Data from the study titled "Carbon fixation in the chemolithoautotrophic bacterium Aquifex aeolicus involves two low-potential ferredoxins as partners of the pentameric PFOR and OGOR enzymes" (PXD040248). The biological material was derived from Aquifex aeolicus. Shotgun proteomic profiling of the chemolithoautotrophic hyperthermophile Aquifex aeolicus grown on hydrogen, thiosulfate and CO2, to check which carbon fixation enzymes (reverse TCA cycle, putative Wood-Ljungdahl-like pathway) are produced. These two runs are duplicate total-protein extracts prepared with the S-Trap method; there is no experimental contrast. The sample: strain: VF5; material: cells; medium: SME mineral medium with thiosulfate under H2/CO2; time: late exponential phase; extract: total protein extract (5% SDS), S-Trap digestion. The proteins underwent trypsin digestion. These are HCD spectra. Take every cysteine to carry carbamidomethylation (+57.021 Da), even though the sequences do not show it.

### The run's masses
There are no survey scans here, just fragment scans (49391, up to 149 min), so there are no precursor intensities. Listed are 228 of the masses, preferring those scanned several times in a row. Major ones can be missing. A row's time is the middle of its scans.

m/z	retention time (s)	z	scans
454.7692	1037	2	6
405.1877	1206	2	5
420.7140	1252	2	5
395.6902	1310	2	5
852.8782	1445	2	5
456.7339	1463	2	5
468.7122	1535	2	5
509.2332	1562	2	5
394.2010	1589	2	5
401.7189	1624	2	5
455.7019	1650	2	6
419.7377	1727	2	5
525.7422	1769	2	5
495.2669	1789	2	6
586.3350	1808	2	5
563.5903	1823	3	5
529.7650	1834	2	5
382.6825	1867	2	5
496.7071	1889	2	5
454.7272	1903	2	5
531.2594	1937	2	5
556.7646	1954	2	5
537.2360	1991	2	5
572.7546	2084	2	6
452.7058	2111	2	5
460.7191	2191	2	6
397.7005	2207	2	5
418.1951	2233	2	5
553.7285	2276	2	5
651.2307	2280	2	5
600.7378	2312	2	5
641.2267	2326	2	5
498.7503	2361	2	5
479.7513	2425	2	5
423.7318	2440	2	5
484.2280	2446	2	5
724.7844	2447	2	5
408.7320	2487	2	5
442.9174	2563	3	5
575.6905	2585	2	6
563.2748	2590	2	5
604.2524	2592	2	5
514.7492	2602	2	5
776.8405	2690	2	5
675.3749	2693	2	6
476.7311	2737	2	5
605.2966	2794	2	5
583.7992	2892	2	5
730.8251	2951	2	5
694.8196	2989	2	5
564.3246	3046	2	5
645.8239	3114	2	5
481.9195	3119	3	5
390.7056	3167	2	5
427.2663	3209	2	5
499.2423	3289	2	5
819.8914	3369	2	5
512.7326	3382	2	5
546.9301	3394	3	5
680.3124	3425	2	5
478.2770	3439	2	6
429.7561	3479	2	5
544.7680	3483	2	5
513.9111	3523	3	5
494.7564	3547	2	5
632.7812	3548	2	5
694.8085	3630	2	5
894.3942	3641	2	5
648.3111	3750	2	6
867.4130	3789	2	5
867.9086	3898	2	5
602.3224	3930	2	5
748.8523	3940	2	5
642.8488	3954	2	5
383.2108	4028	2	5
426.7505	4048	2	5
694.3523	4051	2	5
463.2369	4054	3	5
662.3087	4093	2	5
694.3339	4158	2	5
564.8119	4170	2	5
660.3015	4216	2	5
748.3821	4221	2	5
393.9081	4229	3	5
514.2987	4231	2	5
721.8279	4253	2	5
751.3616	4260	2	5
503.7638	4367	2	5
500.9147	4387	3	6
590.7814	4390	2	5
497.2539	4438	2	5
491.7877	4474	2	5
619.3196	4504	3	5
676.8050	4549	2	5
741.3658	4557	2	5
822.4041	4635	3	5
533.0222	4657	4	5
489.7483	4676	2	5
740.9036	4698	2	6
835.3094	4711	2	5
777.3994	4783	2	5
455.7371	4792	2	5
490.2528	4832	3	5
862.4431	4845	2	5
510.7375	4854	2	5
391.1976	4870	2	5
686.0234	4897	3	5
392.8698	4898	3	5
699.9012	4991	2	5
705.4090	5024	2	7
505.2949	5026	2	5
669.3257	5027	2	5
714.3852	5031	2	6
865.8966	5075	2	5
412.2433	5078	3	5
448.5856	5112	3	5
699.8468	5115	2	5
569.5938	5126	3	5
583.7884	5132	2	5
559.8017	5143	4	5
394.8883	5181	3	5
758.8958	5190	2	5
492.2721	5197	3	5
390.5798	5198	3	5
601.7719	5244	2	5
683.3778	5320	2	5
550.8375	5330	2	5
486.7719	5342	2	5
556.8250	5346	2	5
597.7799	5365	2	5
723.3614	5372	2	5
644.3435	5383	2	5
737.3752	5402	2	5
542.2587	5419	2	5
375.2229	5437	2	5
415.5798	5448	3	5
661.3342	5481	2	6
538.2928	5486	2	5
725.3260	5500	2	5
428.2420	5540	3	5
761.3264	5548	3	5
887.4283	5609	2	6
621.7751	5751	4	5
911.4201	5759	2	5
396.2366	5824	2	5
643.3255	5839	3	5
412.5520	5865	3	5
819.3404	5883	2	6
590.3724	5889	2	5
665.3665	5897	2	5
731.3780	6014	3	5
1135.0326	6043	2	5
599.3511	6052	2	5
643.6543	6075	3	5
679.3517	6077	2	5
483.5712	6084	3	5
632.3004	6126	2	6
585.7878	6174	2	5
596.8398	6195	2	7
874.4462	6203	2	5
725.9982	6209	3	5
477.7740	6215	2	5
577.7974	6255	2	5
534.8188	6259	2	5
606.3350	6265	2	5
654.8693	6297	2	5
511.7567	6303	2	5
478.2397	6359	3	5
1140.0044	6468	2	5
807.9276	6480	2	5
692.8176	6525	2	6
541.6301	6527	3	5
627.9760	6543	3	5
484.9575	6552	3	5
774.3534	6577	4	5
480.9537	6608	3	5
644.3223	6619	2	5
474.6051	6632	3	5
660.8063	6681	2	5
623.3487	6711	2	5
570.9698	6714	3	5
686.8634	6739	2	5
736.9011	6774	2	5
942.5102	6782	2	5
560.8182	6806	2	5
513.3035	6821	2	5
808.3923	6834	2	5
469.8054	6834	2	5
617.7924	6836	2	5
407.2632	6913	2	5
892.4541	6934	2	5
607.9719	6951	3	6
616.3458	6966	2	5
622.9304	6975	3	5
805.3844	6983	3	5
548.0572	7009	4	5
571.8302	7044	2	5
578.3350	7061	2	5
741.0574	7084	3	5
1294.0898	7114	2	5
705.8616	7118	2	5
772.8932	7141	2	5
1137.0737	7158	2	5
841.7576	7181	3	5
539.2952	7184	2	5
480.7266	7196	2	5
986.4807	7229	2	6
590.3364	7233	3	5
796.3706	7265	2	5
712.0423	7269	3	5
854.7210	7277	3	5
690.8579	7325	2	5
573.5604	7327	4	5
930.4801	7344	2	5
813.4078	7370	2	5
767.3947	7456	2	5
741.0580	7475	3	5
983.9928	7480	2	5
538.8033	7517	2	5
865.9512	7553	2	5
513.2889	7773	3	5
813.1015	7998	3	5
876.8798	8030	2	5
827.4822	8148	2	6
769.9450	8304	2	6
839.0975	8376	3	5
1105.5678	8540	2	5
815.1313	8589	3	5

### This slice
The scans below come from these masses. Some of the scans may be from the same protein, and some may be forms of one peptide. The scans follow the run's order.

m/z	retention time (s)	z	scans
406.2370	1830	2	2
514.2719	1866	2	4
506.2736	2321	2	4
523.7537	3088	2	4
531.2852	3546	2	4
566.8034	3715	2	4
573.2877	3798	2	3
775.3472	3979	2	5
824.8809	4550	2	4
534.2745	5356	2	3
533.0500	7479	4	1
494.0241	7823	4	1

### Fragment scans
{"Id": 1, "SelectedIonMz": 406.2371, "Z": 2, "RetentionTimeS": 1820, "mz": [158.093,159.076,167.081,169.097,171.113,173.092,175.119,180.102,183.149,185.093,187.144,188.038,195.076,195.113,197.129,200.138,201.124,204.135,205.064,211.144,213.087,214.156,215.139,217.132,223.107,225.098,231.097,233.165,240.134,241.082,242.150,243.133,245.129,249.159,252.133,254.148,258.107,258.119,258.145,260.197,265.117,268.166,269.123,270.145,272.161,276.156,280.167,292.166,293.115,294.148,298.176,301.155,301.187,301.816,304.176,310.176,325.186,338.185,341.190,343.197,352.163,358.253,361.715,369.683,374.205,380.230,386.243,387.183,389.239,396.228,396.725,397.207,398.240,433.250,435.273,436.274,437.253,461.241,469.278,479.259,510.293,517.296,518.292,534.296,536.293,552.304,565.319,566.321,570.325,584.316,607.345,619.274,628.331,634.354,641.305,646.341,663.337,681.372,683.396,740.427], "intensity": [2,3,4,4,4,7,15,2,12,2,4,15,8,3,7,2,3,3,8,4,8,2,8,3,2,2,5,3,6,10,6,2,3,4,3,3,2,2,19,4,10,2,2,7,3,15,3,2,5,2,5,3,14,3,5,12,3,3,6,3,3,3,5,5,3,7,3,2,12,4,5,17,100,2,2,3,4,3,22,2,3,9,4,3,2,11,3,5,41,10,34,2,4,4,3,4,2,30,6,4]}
Assigned peaks: {"y2": 204.135, "a3": 214.156, "b3": 242.150, "PPG internal": 252.133, "GIT-H2O internal": 254.148, "TAP internal": 270.145, "GIT internal": 272.161, "y3": 301.187, "b4-H2O": 325.186, "b4": 343.197, "y8-H2O(2+)": 361.715, "y4-H2O": 380.230, "b5-H2O": 396.228, "y4": 398.240, "y5": 469.278, "y6": 570.325, "y8": 740.427}
Leading candidate: AGITAPPGK, very high, 99%

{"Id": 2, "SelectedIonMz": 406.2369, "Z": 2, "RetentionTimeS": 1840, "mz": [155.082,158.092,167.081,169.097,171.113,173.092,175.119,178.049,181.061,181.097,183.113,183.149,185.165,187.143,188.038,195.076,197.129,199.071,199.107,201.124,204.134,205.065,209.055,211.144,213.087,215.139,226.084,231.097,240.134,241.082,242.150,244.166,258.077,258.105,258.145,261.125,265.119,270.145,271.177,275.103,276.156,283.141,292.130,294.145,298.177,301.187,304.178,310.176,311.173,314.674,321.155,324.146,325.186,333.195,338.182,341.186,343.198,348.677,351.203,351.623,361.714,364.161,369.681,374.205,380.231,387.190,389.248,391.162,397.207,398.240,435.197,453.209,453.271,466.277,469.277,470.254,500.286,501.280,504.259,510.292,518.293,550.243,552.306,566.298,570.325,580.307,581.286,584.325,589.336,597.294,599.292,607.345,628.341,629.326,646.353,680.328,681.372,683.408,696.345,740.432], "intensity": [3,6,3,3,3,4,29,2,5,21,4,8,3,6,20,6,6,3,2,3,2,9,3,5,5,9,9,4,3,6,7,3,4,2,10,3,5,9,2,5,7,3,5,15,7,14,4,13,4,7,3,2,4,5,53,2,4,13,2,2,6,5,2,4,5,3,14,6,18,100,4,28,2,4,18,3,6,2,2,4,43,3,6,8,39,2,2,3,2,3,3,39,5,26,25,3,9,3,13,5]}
Same precursor as scan 1 and at about the same time. Shared peaks include that scan's b3, b4, y2, y3, y4, y5, y6 and y8.
Assigned peaks: {"y2": 204.134, "b3": 242.150, "TAP internal": 270.145, "y3": 301.187, "b4-H2O": 325.186, "b4": 343.198, "y8-H2O(2+)": 361.714, "y4-H2O": 380.231, "y4": 398.240, "y5": 469.277, "y6": 570.325, "y7": 683.408, "y8": 740.432}
Leading candidate: AGITAPPGK, very high, 99%

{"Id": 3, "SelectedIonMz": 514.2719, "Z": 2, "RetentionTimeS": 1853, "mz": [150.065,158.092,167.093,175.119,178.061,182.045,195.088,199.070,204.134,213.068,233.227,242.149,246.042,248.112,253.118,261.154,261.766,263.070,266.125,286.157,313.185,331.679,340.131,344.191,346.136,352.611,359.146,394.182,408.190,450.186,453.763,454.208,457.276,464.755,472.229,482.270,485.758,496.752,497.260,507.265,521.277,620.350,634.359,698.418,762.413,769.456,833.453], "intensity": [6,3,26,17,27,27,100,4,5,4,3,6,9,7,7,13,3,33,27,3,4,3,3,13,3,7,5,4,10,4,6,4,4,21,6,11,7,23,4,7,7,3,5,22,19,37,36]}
Assigned peaks: {"a2": 167.093, "b2": 195.088, "y2": 204.134, "GAI internal": 242.149, "b3-H2O": 248.112, "y3": 261.154, "b3": 266.125, "AGAI internal": 313.185, "y4-CH4SO": 344.191, "b5": 394.182, "y4": 408.190, "y10-CH4SO(2+)": 453.763, "y5-CH4SO": 457.276, "precursor-CH4SO(2+)": 482.270, "y10(2+)": 485.758, "b6": 507.265, "y5": 521.277, "b7": 620.350, "y6": 634.359, "y8-CH4SO": 698.418, "y8": 762.413, "y9-CH4SO": 769.456, "y9": 833.453}
Leading candidate: GHAGAIIM(+15.99)GGK, very high, 99%

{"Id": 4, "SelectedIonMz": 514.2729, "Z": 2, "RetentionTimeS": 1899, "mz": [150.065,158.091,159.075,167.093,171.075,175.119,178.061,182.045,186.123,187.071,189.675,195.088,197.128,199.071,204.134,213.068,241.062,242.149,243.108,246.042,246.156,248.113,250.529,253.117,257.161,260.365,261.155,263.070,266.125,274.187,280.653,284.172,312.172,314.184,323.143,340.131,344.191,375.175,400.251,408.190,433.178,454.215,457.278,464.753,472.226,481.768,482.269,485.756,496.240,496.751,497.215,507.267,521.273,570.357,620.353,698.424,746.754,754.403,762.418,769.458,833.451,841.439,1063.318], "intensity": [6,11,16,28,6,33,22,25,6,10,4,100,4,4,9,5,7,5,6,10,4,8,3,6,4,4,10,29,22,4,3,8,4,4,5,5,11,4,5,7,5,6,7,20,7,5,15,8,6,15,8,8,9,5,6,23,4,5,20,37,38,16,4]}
Same precursor as scan 3. Recurring here: that scan's b7, y2, y3, y4, y5, y8, y9 and y10(2+).
Assigned peaks: {"a2": 167.093, "y2-H2O": 186.123, "b2": 195.088, "y2": 204.134, "GAI internal": 242.149, "b3-H2O": 248.113, "y3": 261.155, "b3": 266.125, "b4": 323.143, "y4-CH4SO": 344.191, "y4": 408.190, "y5-CH4SO": 457.278, "precursor-CH4SO(2+)": 482.269, "y10(2+)": 485.756, "b6": 507.267, "y5": 521.273, "y6-CH4SO": 570.357, "b7": 620.353, "y8": 762.418, "y9-CH4SO": 769.458, "y9": 833.451}
Leading candidate: GHAGAIIM(+15.99)GGK, very high, 99%

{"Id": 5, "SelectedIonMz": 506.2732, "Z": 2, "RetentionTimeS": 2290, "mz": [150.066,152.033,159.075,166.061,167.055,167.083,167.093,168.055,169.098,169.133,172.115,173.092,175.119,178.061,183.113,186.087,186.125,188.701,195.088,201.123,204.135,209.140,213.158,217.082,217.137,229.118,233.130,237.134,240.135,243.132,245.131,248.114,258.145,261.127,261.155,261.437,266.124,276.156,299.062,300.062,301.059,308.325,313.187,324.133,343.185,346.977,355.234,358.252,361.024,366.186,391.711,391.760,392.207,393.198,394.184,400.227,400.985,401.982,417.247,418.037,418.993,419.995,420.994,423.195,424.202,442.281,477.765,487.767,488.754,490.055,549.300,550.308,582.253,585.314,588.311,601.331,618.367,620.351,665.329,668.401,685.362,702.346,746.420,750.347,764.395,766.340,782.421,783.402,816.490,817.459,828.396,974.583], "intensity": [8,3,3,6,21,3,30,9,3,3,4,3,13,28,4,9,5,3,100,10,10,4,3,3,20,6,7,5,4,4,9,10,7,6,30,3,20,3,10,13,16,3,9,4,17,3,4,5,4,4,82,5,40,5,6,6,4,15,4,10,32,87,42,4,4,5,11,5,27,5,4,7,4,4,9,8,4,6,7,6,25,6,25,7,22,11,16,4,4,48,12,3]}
Against scan 3, this peptide measures about 16.00 Da lighter. The peaks in common include scan 3's b2, b3, b5, b7, y2 and y3. Shifted by that mass, divided by the ion's charge: that scan's y6 to 618.367, y8 to 746.420, y9 to 817.459, y10(2+) to 477.765.
Assigned peaks: {"a2": 167.093, "y2-H2O": 186.125, "b2": 195.088, "y2": 204.135, "b6-H2O(2+)": 245.131, "b3-H2O": 248.114, "y3": 261.155, "b3": 266.124, "AGAI internal": 313.187, "GAII internal": 355.234, "a5": 366.186, "b5": 394.184, "y10(2+)": 477.765, "y6-NH3": 601.331, "y6": 618.367, "b7": 620.351, "y8": 746.420, "y9": 817.459}
Leading candidate: GHAGAIIMGGK, very high, 99%

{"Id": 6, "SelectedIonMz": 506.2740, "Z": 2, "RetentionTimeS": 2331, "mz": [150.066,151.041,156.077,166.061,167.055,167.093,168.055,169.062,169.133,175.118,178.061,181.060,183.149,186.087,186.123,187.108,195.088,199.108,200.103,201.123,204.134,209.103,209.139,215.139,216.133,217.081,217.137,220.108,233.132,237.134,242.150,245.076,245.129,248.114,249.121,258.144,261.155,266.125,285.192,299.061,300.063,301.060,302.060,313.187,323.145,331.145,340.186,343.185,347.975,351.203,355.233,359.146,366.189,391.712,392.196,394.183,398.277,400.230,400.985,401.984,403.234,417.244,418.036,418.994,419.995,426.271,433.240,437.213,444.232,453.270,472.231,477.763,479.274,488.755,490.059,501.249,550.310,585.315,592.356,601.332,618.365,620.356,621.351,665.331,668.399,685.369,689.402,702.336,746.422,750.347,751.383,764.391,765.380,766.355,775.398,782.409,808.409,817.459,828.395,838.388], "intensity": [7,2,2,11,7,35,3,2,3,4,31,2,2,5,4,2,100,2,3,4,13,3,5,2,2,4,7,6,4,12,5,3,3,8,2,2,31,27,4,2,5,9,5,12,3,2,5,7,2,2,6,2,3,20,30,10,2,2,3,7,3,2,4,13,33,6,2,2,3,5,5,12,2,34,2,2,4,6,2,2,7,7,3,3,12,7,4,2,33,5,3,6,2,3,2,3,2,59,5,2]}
The same precursor as scan 5. Shared peaks include scan 5's b5, b7, y2, y3, y6, y8, y9 and y10(2+).
Assigned peaks: {"a2": 167.093, "y2-H2O": 186.123, "y2-NH3": 187.108, "b2": 195.088, "AGA internal": 200.103, "y2": 204.134, "HA internal": 209.103, "GAI internal": 242.150, "b6-H2O(2+)": 245.129, "b3-H2O": 248.114, "y3": 261.155, "b3": 266.125, "AGAI internal": 313.187, "b4": 323.145, "GAII internal": 355.233, "a5": 366.189, "y4": 392.196, "b5": 394.183, "y10(2+)": 477.763, "a7": 592.356, "y6-NH3": 601.332, "y6": 618.365, "b7": 620.356, "y7": 689.402, "y8": 746.422, "b9": 808.409, "y9": 817.459}
Leading candidate: GHAGAIIMGGK, very high, 99%

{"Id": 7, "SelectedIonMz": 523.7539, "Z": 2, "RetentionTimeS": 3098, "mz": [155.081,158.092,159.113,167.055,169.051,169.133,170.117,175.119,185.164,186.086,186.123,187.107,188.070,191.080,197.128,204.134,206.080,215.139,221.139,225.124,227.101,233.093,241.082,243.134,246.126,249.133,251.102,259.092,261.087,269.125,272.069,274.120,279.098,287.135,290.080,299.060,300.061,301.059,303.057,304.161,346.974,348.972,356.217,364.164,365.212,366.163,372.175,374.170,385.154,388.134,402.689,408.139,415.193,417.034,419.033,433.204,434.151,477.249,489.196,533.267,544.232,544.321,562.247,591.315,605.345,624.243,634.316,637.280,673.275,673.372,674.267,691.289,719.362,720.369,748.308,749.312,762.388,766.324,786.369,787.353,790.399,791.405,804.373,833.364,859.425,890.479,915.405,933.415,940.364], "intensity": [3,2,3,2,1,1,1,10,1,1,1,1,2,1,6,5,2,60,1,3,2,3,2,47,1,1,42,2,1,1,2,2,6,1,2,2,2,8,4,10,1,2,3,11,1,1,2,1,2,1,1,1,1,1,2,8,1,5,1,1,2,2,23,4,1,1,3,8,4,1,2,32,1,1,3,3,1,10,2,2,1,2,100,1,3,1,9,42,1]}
Assigned peaks: {"y1-NH3": 158.092, "y1": 175.119, "a2": 215.139, "b2-H2O": 225.124, "EE-H2O internal": 241.082, "b2": 243.134, "EE internal": 259.092, "y2-NH3": 287.135, "y2": 304.161, "b3": 356.217, "ELE internal": 372.175, "EEE internal": 388.134, "y6(2+)": 402.689, "y3-H2O": 415.193, "y3": 433.204, "y4-H2O": 544.232, "y4": 562.247, "y5-H2O": 673.275, "y5-NH3": 674.267, "y5": 691.289, "y6-H2O": 786.369, "y6-NH3": 787.353, "y6": 804.373, "y7-H2O": 915.405, "y7": 933.415}
Leading candidate: IELEEEER, very high, 99%

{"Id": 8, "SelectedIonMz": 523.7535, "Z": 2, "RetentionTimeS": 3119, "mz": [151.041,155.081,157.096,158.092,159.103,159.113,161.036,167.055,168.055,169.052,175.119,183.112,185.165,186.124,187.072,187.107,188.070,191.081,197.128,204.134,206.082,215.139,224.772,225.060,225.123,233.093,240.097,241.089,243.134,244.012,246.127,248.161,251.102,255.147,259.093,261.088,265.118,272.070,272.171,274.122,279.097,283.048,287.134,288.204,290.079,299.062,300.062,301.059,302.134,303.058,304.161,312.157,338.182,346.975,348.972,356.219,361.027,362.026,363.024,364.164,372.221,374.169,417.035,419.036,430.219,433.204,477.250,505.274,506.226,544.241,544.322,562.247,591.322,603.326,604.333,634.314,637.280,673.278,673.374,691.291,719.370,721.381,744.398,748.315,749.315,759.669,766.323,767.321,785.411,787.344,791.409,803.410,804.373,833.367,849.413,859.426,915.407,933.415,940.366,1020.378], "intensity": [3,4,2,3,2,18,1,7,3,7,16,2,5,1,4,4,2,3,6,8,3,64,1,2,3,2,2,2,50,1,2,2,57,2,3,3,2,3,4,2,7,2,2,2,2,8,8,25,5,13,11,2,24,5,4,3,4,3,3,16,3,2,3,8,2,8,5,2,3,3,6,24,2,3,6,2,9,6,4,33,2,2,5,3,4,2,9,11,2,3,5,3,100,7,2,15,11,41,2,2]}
Same precursor as scan 7 and at about the same time. Shared peaks include scan 7's b3, y1, y2, y3, y4, y5, y6 and y7.
Assigned peaks: {"y1-NH3": 158.092, "y1": 175.119, "a2": 215.139, "b2-H2O": 225.123, "b2": 243.134, "EE internal": 259.093, "y2-NH3": 287.134, "y2": 304.161, "b3": 356.219, "y3": 433.204, "y4-H2O": 544.241, "y4": 562.247, "y5-H2O": 673.278, "y5": 691.291, "y6-NH3": 787.344, "y6": 804.373, "y7-H2O": 915.407, "y7": 933.415}
Leading candidate: IELEEEER, very high, 99%

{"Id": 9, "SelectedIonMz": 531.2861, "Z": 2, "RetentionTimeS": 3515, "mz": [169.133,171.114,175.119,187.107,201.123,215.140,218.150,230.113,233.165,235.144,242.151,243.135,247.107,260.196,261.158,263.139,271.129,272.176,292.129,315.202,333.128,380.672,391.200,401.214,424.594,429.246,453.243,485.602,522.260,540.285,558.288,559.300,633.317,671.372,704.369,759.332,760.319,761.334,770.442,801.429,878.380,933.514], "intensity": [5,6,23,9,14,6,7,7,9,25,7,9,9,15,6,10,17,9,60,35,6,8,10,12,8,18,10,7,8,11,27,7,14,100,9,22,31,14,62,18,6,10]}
Assigned peaks: {"y2-NH3": 201.123, "IE-CO internal": 215.140, "y2": 218.150, "YV-CO internal": 235.144, "IE internal": 243.135, "YV internal": 263.139, "b3": 292.129, "y3": 315.202, "b4": 391.200, "y4": 429.246, "y5": 558.288, "y6": 671.372, "y7": 770.442}
Leading candidate: GAYVIENPAK, very high, 99%

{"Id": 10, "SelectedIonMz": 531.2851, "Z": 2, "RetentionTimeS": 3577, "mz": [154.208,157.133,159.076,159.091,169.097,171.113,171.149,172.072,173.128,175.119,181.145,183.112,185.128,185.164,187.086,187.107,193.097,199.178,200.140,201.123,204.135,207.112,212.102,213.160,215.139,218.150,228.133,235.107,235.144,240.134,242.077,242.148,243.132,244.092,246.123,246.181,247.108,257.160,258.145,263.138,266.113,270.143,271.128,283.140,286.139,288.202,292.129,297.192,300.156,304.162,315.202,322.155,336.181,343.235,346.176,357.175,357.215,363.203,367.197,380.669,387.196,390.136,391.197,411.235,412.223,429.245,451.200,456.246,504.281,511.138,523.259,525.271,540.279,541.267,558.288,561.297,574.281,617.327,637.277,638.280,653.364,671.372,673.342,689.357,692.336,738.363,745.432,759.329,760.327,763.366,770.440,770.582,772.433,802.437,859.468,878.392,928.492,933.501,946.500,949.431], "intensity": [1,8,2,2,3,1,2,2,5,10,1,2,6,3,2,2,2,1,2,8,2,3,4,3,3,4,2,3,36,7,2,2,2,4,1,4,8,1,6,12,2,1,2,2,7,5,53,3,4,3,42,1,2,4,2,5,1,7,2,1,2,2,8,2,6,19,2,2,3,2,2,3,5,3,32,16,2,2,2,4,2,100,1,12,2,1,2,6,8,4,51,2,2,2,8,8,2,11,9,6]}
Same precursor as scan 9. Recurring here: that scan's b3, b4, y2, y3, y4, y5, y6 and y7.
Assigned peaks: {"PA internal": 169.097, "VI-CO internal": 185.164, "y2-H2O": 200.140, "y2-NH3": 201.123, "AY-CO internal": 207.112, "NP internal": 212.102, "VI internal": 213.160, "IE-CO internal": 215.139, "y2": 218.150, "AY internal": 235.107, "YV-CO internal": 235.144, "IE internal": 243.132, "EN internal": 244.092, "YV internal": 263.138, "NPA internal": 283.140, "b3": 292.129, "y3-H2O": 297.192, "y3": 315.202, "IEN internal": 357.175, "a4": 363.203, "b4": 391.197, "y4-H2O": 411.235, "y4-NH3": 412.223, "y4": 429.245, "VIEN internal": 456.246, "b5": 504.281, "y5-H2O": 540.279, "y5": 558.288, "y6-H2O": 653.364, "y6": 671.372, "y7": 770.440, "y8": 933.501}
Leading candidate: GAYVIENPAK, very high, 99%

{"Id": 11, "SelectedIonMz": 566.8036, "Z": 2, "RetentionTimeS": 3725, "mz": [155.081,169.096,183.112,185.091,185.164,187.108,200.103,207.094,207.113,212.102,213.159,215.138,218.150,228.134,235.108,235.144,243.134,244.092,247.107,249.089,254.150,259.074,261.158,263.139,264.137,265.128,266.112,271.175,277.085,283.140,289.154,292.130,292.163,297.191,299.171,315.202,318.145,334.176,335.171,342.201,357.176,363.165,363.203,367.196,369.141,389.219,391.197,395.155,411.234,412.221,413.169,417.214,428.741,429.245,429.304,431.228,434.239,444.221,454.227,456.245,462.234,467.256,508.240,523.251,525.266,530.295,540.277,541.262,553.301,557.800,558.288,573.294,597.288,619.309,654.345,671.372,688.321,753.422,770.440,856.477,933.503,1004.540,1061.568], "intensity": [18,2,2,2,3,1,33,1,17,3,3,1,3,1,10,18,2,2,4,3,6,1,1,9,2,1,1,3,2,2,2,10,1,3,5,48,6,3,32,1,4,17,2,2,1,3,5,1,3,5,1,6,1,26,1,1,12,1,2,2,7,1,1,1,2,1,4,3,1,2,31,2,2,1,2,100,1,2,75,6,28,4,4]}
Relative to scan 9, this peptide measures about 71.03 Da heavier. The peaks in common include that scan's y2, y3, y4, y5, y6 and y7. Moved by the same mass: that scan's b3 to 363.165 (b4 here), b4 to 462.234 (b5 here).
Assigned peaks: {"PA internal": 169.096, "VI-CO internal": 185.164, "b3": 200.103, "AY-CO internal": 207.113, "NP internal": 212.102, "VI internal": 213.159, "IE-CO internal": 215.138, "y2": 218.150, "AY internal": 235.108, "YV-CO internal": 235.144, "IE internal": 243.134, "EN internal": 244.092, "YV internal": 263.139, "NPA internal": 283.140, "GAY internal": 292.130, "y3-H2O": 297.191, "y3": 315.202, "AYV internal": 334.176, "a4": 335.171, "VIE internal": 342.201, "IEN internal": 357.176, "b4": 363.165, "GAYV internal": 391.197, "y4-H2O": 411.234, "y4-NH3": 412.221, "y4": 429.245, "a5": 434.239, "b5-H2O": 444.221, "IENP internal": 454.227, "VIEN internal": 456.245, "b5": 462.234, "y8(2+)": 467.256, "y5-H2O": 540.277, "y5-NH3": 541.262, "precursor-H2O(2+)": 557.800, "y5": 558.288, "y6-NH3": 654.345, "y6": 671.372, "y7": 770.440, "y8": 933.503, "y9": 1004.540, "y10": 1061.568}
Leading candidate: AGAYVIENPAK, very high, 99%

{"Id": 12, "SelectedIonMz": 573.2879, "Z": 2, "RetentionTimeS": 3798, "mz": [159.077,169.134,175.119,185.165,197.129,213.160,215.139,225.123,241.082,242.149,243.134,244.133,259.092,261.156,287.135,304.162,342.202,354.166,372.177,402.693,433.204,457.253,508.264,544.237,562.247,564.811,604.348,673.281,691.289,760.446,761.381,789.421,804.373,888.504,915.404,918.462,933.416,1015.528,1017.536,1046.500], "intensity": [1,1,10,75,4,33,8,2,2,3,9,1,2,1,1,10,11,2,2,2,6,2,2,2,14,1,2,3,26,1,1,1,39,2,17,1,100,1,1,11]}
Against scan 7, the neutral mass is about 99.07 Da heavier. The peaks in common include that scan's y1, y2, y3, y4, y5, y6, y6(2+) and y7. Moved by the same mass: that scan's b2 to 342.202 (b3 here).
Assigned peaks: {"y1": 175.119, "a2": 185.165, "b2": 213.160, "IE-CO internal": 215.139, "IE-H2O internal": 225.123, "EE-H2O internal": 241.082, "IE internal": 243.134, "EE internal": 259.092, "y2-NH3": 287.135, "y2": 304.162, "b3": 342.202, "ELE-H2O internal": 354.166, "ELE internal": 372.177, "y6(2+)": 402.693, "y3": 433.204, "y4-H2O": 544.237, "y4": 562.247, "y5-H2O": 673.281, "y5": 691.289, "y6": 804.373, "y7-H2O": 915.404, "y7": 933.416, "y8": 1046.500}
Leading candidate: VIELEEEER, very high, 99%

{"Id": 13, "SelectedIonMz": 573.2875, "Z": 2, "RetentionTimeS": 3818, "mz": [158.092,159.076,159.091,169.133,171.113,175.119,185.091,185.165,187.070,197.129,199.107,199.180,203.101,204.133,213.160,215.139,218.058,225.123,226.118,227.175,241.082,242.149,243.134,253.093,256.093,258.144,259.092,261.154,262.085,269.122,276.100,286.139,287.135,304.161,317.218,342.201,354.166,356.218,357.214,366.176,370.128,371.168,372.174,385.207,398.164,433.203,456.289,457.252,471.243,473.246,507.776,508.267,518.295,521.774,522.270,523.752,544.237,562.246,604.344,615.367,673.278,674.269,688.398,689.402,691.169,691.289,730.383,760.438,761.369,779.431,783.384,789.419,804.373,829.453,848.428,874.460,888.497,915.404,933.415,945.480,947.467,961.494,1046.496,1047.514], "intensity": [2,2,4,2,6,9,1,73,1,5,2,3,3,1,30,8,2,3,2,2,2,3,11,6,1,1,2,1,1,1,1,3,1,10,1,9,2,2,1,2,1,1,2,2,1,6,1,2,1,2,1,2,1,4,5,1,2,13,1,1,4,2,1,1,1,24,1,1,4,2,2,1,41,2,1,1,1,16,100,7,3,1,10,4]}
Same precursor as scan 12 and at about the same time. Shared peaks include that scan's y1, y2, y3, y4, y5, y6, y7 and y8.
Assigned peaks: {"y1-NH3": 158.092, "y1": 175.119, "a2": 185.165, "b2": 213.160, "IE-CO internal": 215.139, "IE-H2O internal": 225.123, "EE-H2O internal": 241.082, "IE internal": 243.134, "EE internal": 259.092, "y2-NH3": 287.135, "y2": 304.161, "b3": 342.201, "ELE-H2O internal": 354.166, "IEL internal": 356.218, "ELE internal": 372.174, "y3": 433.203, "y8(2+)": 523.752, "y4-H2O": 544.237, "y4": 562.246, "y5-H2O": 673.278, "y5": 691.289, "y6": 804.373, "y7-H2O": 915.404, "y7": 933.415, "y8": 1046.496}
Leading candidate: VIELEEEER, very high, 99%

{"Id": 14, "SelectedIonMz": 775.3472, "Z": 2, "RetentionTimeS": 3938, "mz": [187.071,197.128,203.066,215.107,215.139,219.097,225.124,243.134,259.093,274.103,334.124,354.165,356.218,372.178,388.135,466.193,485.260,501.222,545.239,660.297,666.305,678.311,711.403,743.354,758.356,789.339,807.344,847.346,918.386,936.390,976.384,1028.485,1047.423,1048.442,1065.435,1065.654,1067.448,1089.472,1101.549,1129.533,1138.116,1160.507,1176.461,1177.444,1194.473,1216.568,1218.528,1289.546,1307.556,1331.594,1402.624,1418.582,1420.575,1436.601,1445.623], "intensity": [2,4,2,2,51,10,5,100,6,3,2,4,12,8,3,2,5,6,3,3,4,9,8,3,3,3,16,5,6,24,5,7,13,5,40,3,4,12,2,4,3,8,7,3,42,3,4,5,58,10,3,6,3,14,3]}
Compared with scan 7, the neutral mass is about 503.19 Da heavier. The peaks in common include scan 7's b2 and b3. Moved by the same mass: that scan's y1 to 678.311 (y6 here), y2 to 807.344 (y7 here), y3 to 936.390 (y8 here), y4 to 1065.435 (y9 here), y5 to 1194.473 (y10 here).
Assigned peaks: {"DA internal": 187.071, "SD internal": 203.066, "a2": 215.139, "y2": 219.097, "b2-H2O": 225.124, "b2": 243.134, "EE internal": 259.093, "SDA internal": 274.103, "y3": 334.124, "ELE-H2O internal": 354.165, "b3": 356.218, "ELE internal": 372.178, "EEE internal": 388.135, "b4": 485.260, "ELEE internal": 501.222, "y6-H2O": 660.297, "b11(2+)": 666.305, "y6": 678.311, "b6": 743.354, "y7-H2O": 789.339, "y7": 807.344, "y8-H2O": 918.386, "y8": 936.390, "b8": 1028.485, "y9-H2O": 1047.423, "y9": 1065.435, "b9": 1129.533, "y10-H2O": 1176.461, "y10-NH3": 1177.444, "y10": 1194.473, "b10": 1216.568, "y11-H2O": 1289.546, "y11": 1307.556, "b11": 1331.594, "b12": 1402.624, "y12-H2O": 1418.582, "y12": 1436.601}
Leading candidate: IELEEEERTSDAE, very high, 99%

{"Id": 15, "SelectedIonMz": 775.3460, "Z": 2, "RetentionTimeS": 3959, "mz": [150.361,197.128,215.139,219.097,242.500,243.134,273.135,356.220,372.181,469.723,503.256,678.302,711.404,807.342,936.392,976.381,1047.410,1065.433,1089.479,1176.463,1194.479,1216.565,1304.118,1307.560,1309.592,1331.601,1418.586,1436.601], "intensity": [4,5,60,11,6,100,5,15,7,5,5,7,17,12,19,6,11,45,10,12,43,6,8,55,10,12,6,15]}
Same precursor as scan 14 and at about the same time. The peaks in common include that scan's y2, y6, y7, y8, y9, y10, y11 and y12.
Assigned peaks: {"a2": 215.139, "y2": 219.097, "b2": 243.134, "b3": 356.220, "y6": 678.302, "y7": 807.342, "y8": 936.392, "y9-H2O": 1047.410, "y9": 1065.433, "y10-H2O": 1176.463, "y10": 1194.479, "b10": 1216.565, "y11": 1307.560, "b11": 1331.601, "y12-H2O": 1418.586, "y12": 1436.601}
Leading candidate: IELEEEERTSDAE, very high, 99%

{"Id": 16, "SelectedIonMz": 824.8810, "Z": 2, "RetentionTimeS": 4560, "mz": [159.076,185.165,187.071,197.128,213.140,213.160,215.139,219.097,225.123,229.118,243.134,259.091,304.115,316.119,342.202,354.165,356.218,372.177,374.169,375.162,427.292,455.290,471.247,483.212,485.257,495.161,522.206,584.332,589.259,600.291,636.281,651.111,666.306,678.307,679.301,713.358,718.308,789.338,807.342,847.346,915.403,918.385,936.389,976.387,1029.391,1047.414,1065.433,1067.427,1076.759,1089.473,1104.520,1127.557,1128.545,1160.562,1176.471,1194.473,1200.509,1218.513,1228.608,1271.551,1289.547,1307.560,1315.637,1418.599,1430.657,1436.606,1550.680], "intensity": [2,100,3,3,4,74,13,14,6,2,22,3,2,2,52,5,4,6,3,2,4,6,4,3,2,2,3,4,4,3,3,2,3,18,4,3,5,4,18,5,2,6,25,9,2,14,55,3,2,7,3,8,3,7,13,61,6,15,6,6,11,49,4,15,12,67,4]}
Against scan 14, the neutral mass is about 99.07 Da heavier. Recurring here: that scan's y2, y6, y7, y8, y9, y10, y11 and y12. Moved by the same mass: scan 14's b2 to 342.202 (b3 here), b3 to 455.290 (b4 here), b4 to 584.332 (b5 here), b8 to 1127.557 (b9 here), b9 to 1228.608 (b10 here).
Assigned peaks: {"DA-CO internal": 159.076, "a2": 185.165, "DA internal": 187.071, "b2": 213.160, "IE-CO internal": 215.139, "y2": 219.097, "IE-H2O internal": 225.123, "IE internal": 243.134, "EE internal": 259.091, "TSD internal": 304.115, "y3-H2O": 316.119, "b3": 342.202, "ELE-H2O internal": 354.165, "IEL internal": 356.218, "ELE internal": 372.177, "a4": 427.292, "b4": 455.290, "IELE internal": 485.257, "y5": 522.206, "b5": 584.332, "y6": 678.307, "y7-H2O": 789.338, "y7": 807.342, "y8-H2O": 918.385, "y8": 936.389, "y9-H2O": 1047.414, "y9": 1065.433, "b9": 1127.557, "y10-H2O": 1176.471, "y10": 1194.473, "b10": 1228.608, "y11-H2O": 1289.547, "y11": 1307.560, "b11": 1315.637, "y12-H2O": 1418.599, "b12": 1430.657, "y12": 1436.606}
Leading candidate: VIELEEEERTSDAE, very high, 99%

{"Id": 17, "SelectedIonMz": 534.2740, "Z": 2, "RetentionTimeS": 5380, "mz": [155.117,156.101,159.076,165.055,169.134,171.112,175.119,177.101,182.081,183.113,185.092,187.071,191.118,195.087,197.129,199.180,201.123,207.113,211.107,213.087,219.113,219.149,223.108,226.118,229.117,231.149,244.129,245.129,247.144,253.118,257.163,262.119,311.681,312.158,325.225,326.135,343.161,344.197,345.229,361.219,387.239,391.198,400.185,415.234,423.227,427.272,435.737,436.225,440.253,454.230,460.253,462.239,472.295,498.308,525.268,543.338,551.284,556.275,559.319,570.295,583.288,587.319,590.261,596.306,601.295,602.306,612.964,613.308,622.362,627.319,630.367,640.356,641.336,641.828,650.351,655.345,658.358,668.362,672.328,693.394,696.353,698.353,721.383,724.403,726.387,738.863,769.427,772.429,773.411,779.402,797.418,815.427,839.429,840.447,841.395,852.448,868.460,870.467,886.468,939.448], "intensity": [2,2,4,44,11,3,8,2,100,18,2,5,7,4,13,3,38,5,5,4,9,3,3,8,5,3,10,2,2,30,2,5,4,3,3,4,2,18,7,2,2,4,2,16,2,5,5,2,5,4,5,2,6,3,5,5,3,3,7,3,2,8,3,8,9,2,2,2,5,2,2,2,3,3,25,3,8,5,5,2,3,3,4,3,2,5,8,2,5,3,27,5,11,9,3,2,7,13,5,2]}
Assigned peaks: {"PV-CO internal": 169.134, "y1": 182.081, "FA-CO internal": 191.118, "PV internal": 197.129, "a2": 201.123, "b2-H2O": 211.107, "FA internal": 219.113, "VF-CO internal": 219.149, "b2": 229.117, "DK internal": 244.129, "VF internal": 247.144, "y2": 253.118, "KPV internal": 325.225, "b3-H2O": 326.135, "PVF internal": 344.197, "y3": 400.185, "PVFA internal": 415.234, "VDKP internal": 440.253, "b4-H2O": 454.230, "precursor-H2O(2+)": 525.268, "b5-H2O": 551.284, "y5": 596.306, "b6-H2O": 650.351, "b6": 668.362, "y6": 724.403, "b7-H2O": 797.418, "b7": 815.427, "y7": 839.429, "b8-H2O": 868.460, "b8": 886.468}
Leading candidate: EVDKPVFAY, very high, 99%

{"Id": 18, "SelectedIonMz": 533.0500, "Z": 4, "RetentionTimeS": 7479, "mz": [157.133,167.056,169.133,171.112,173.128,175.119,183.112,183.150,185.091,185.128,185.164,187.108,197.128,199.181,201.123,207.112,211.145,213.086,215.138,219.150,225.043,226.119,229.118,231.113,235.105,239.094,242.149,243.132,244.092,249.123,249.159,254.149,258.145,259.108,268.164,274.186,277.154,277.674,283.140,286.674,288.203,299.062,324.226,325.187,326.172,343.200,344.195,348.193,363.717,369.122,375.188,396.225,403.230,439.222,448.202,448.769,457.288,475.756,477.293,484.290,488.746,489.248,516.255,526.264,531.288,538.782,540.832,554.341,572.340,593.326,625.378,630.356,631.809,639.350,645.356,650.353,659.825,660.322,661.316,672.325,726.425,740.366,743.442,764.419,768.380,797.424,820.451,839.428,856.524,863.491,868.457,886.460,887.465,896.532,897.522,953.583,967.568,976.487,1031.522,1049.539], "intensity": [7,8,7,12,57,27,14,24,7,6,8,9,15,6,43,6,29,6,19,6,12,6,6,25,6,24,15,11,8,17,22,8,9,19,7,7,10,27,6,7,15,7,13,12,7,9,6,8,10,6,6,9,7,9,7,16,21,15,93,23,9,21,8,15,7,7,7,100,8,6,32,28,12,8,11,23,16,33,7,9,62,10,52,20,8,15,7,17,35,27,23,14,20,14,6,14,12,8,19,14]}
Assigned peaks: {"y1": 175.119, "a2": 201.123, "b2": 229.118, "IAG internal": 242.149, "y5(2+)": 277.674, "b6-NH3(2+)": 326.172, "VDK internal": 343.200, "PVF internal": 344.195, "AYI internal": 348.193, "y7(2+)": 363.717, "y9(2+)": 448.769, "y4": 457.288, "y10(2+)": 484.290, "y11(2+)": 540.832, "y5": 554.341, "y6": 625.378, "b6-H2O": 650.353, "y7": 726.425, "b7-H2O": 797.424, "b8-H2O": 868.457, "b8": 886.460, "y9": 896.532, "y10": 967.568, "b9-H2O": 1031.522, "b9": 1049.539}
Leading candidate: EVDKPVFAYIAGITAPPGKR, very high, 99%

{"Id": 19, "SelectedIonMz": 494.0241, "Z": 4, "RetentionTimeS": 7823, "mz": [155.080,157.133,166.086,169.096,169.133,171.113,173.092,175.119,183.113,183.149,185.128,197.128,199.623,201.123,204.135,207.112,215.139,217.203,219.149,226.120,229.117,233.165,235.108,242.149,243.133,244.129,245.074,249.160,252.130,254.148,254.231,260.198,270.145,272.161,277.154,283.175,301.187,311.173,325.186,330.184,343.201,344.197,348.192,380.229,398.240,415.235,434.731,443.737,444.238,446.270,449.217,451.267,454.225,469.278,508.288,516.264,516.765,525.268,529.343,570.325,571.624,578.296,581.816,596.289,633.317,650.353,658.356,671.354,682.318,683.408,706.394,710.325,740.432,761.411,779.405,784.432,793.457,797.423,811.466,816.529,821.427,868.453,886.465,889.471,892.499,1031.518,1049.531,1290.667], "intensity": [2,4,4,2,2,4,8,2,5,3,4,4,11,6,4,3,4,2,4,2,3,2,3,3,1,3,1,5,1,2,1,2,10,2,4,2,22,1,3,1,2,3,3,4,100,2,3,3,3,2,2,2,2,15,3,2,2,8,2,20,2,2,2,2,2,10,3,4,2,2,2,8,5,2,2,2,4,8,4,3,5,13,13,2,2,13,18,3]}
Against scan 18, the neutral mass is about 156.10 Da lighter. The peaks in common include that scan's b2, b8 and b9. Shifted by that mass, divided by the ion's charge: that scan's y4 to 301.187 (y3 here), y5 to 398.240 (y4 here), y5(2+) to 199.623 (y4(2+) here), y6 to 469.278 (y5 here), y7 to 570.325 (y6 here).
Assigned peaks: {"PG internal": 155.080, "IA-CO internal": 157.133, "AP internal": 169.096, "PV-CO internal": 169.133, "GI internal": 171.113, "TA internal": 173.092, "IA internal": 185.128, "PV internal": 197.128, "y4(2+)": 199.623, "a2": 201.123, "y2": 204.135, "AY-CO internal": 207.112, "IT internal": 215.139, "b2": 229.117, "AY internal": 235.108, "IAG internal": 242.149, "DK internal": 244.129, "GIT-H2O internal": 254.148, "TAP internal": 270.145, "GIT internal": 272.161, "y6-NH3(2+)": 277.154, "y3-H2O": 283.175, "y3": 301.187, "PVF internal": 344.197, "AYI internal": 348.192, "y4-H2O": 380.229, "y4": 398.240, "PVFA internal": 415.235, "b8-H2O(2+)": 434.731, "b8(2+)": 443.737, "b8(2+) iso1": 444.238, "b4-H2O": 454.225, "y5": 469.278, "b9-H2O(2+)": 516.264, "b9(2+)": 525.268, "y6": 570.325, "PVFAY internal": 578.296, "b10(2+)": 581.816, "b6-H2O": 650.353, "y7": 683.408, "y8": 740.432, "y9-H2O": 793.457, "b7-H2O": 797.423, "y9": 811.466, "b8-H2O": 868.453, "b8": 886.465, "b9-H2O": 1031.518, "b9": 1049.531, "b12": 1290.667}
Leading candidate: EVDKPVFAYIAGITAPPGK, very high, 99%

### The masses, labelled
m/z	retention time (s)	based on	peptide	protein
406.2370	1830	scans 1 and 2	AGITAPPGK	sucD
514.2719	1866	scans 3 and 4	GHAGAIIM(+15.99)GGK	sucD
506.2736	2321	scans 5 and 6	GHAGAIIMGGK	sucD
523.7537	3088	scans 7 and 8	IELEEEER	sucD
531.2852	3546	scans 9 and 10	GAYVIENPAK	sucD
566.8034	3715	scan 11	AGAYVIENPAK	sucD
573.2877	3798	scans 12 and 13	VIELEEEER	sucD
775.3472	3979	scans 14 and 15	IELEEEERTSDAE	sucD
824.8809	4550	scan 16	VIELEEEERTSDAE	sucD
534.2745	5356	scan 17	EVDKPVFAY	sucD
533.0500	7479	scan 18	EVDKPVFAYIAGITAPPGKR	sucD
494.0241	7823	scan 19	EVDKPVFAYIAGITAPPGK	sucD

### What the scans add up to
- Scans 1, 2, 3, 4, 5, 6, 7, 8, 9, 10, 11, 12, 13, 14, 15, 16, 17, 18 and 19: 11 peptides of Succinate--CoA ligase [ADP-forming] subunit alpha (sucD, O67547). These scans cover residues 227-246, 248-258, 271-281 and 292-305 of its 305 residues.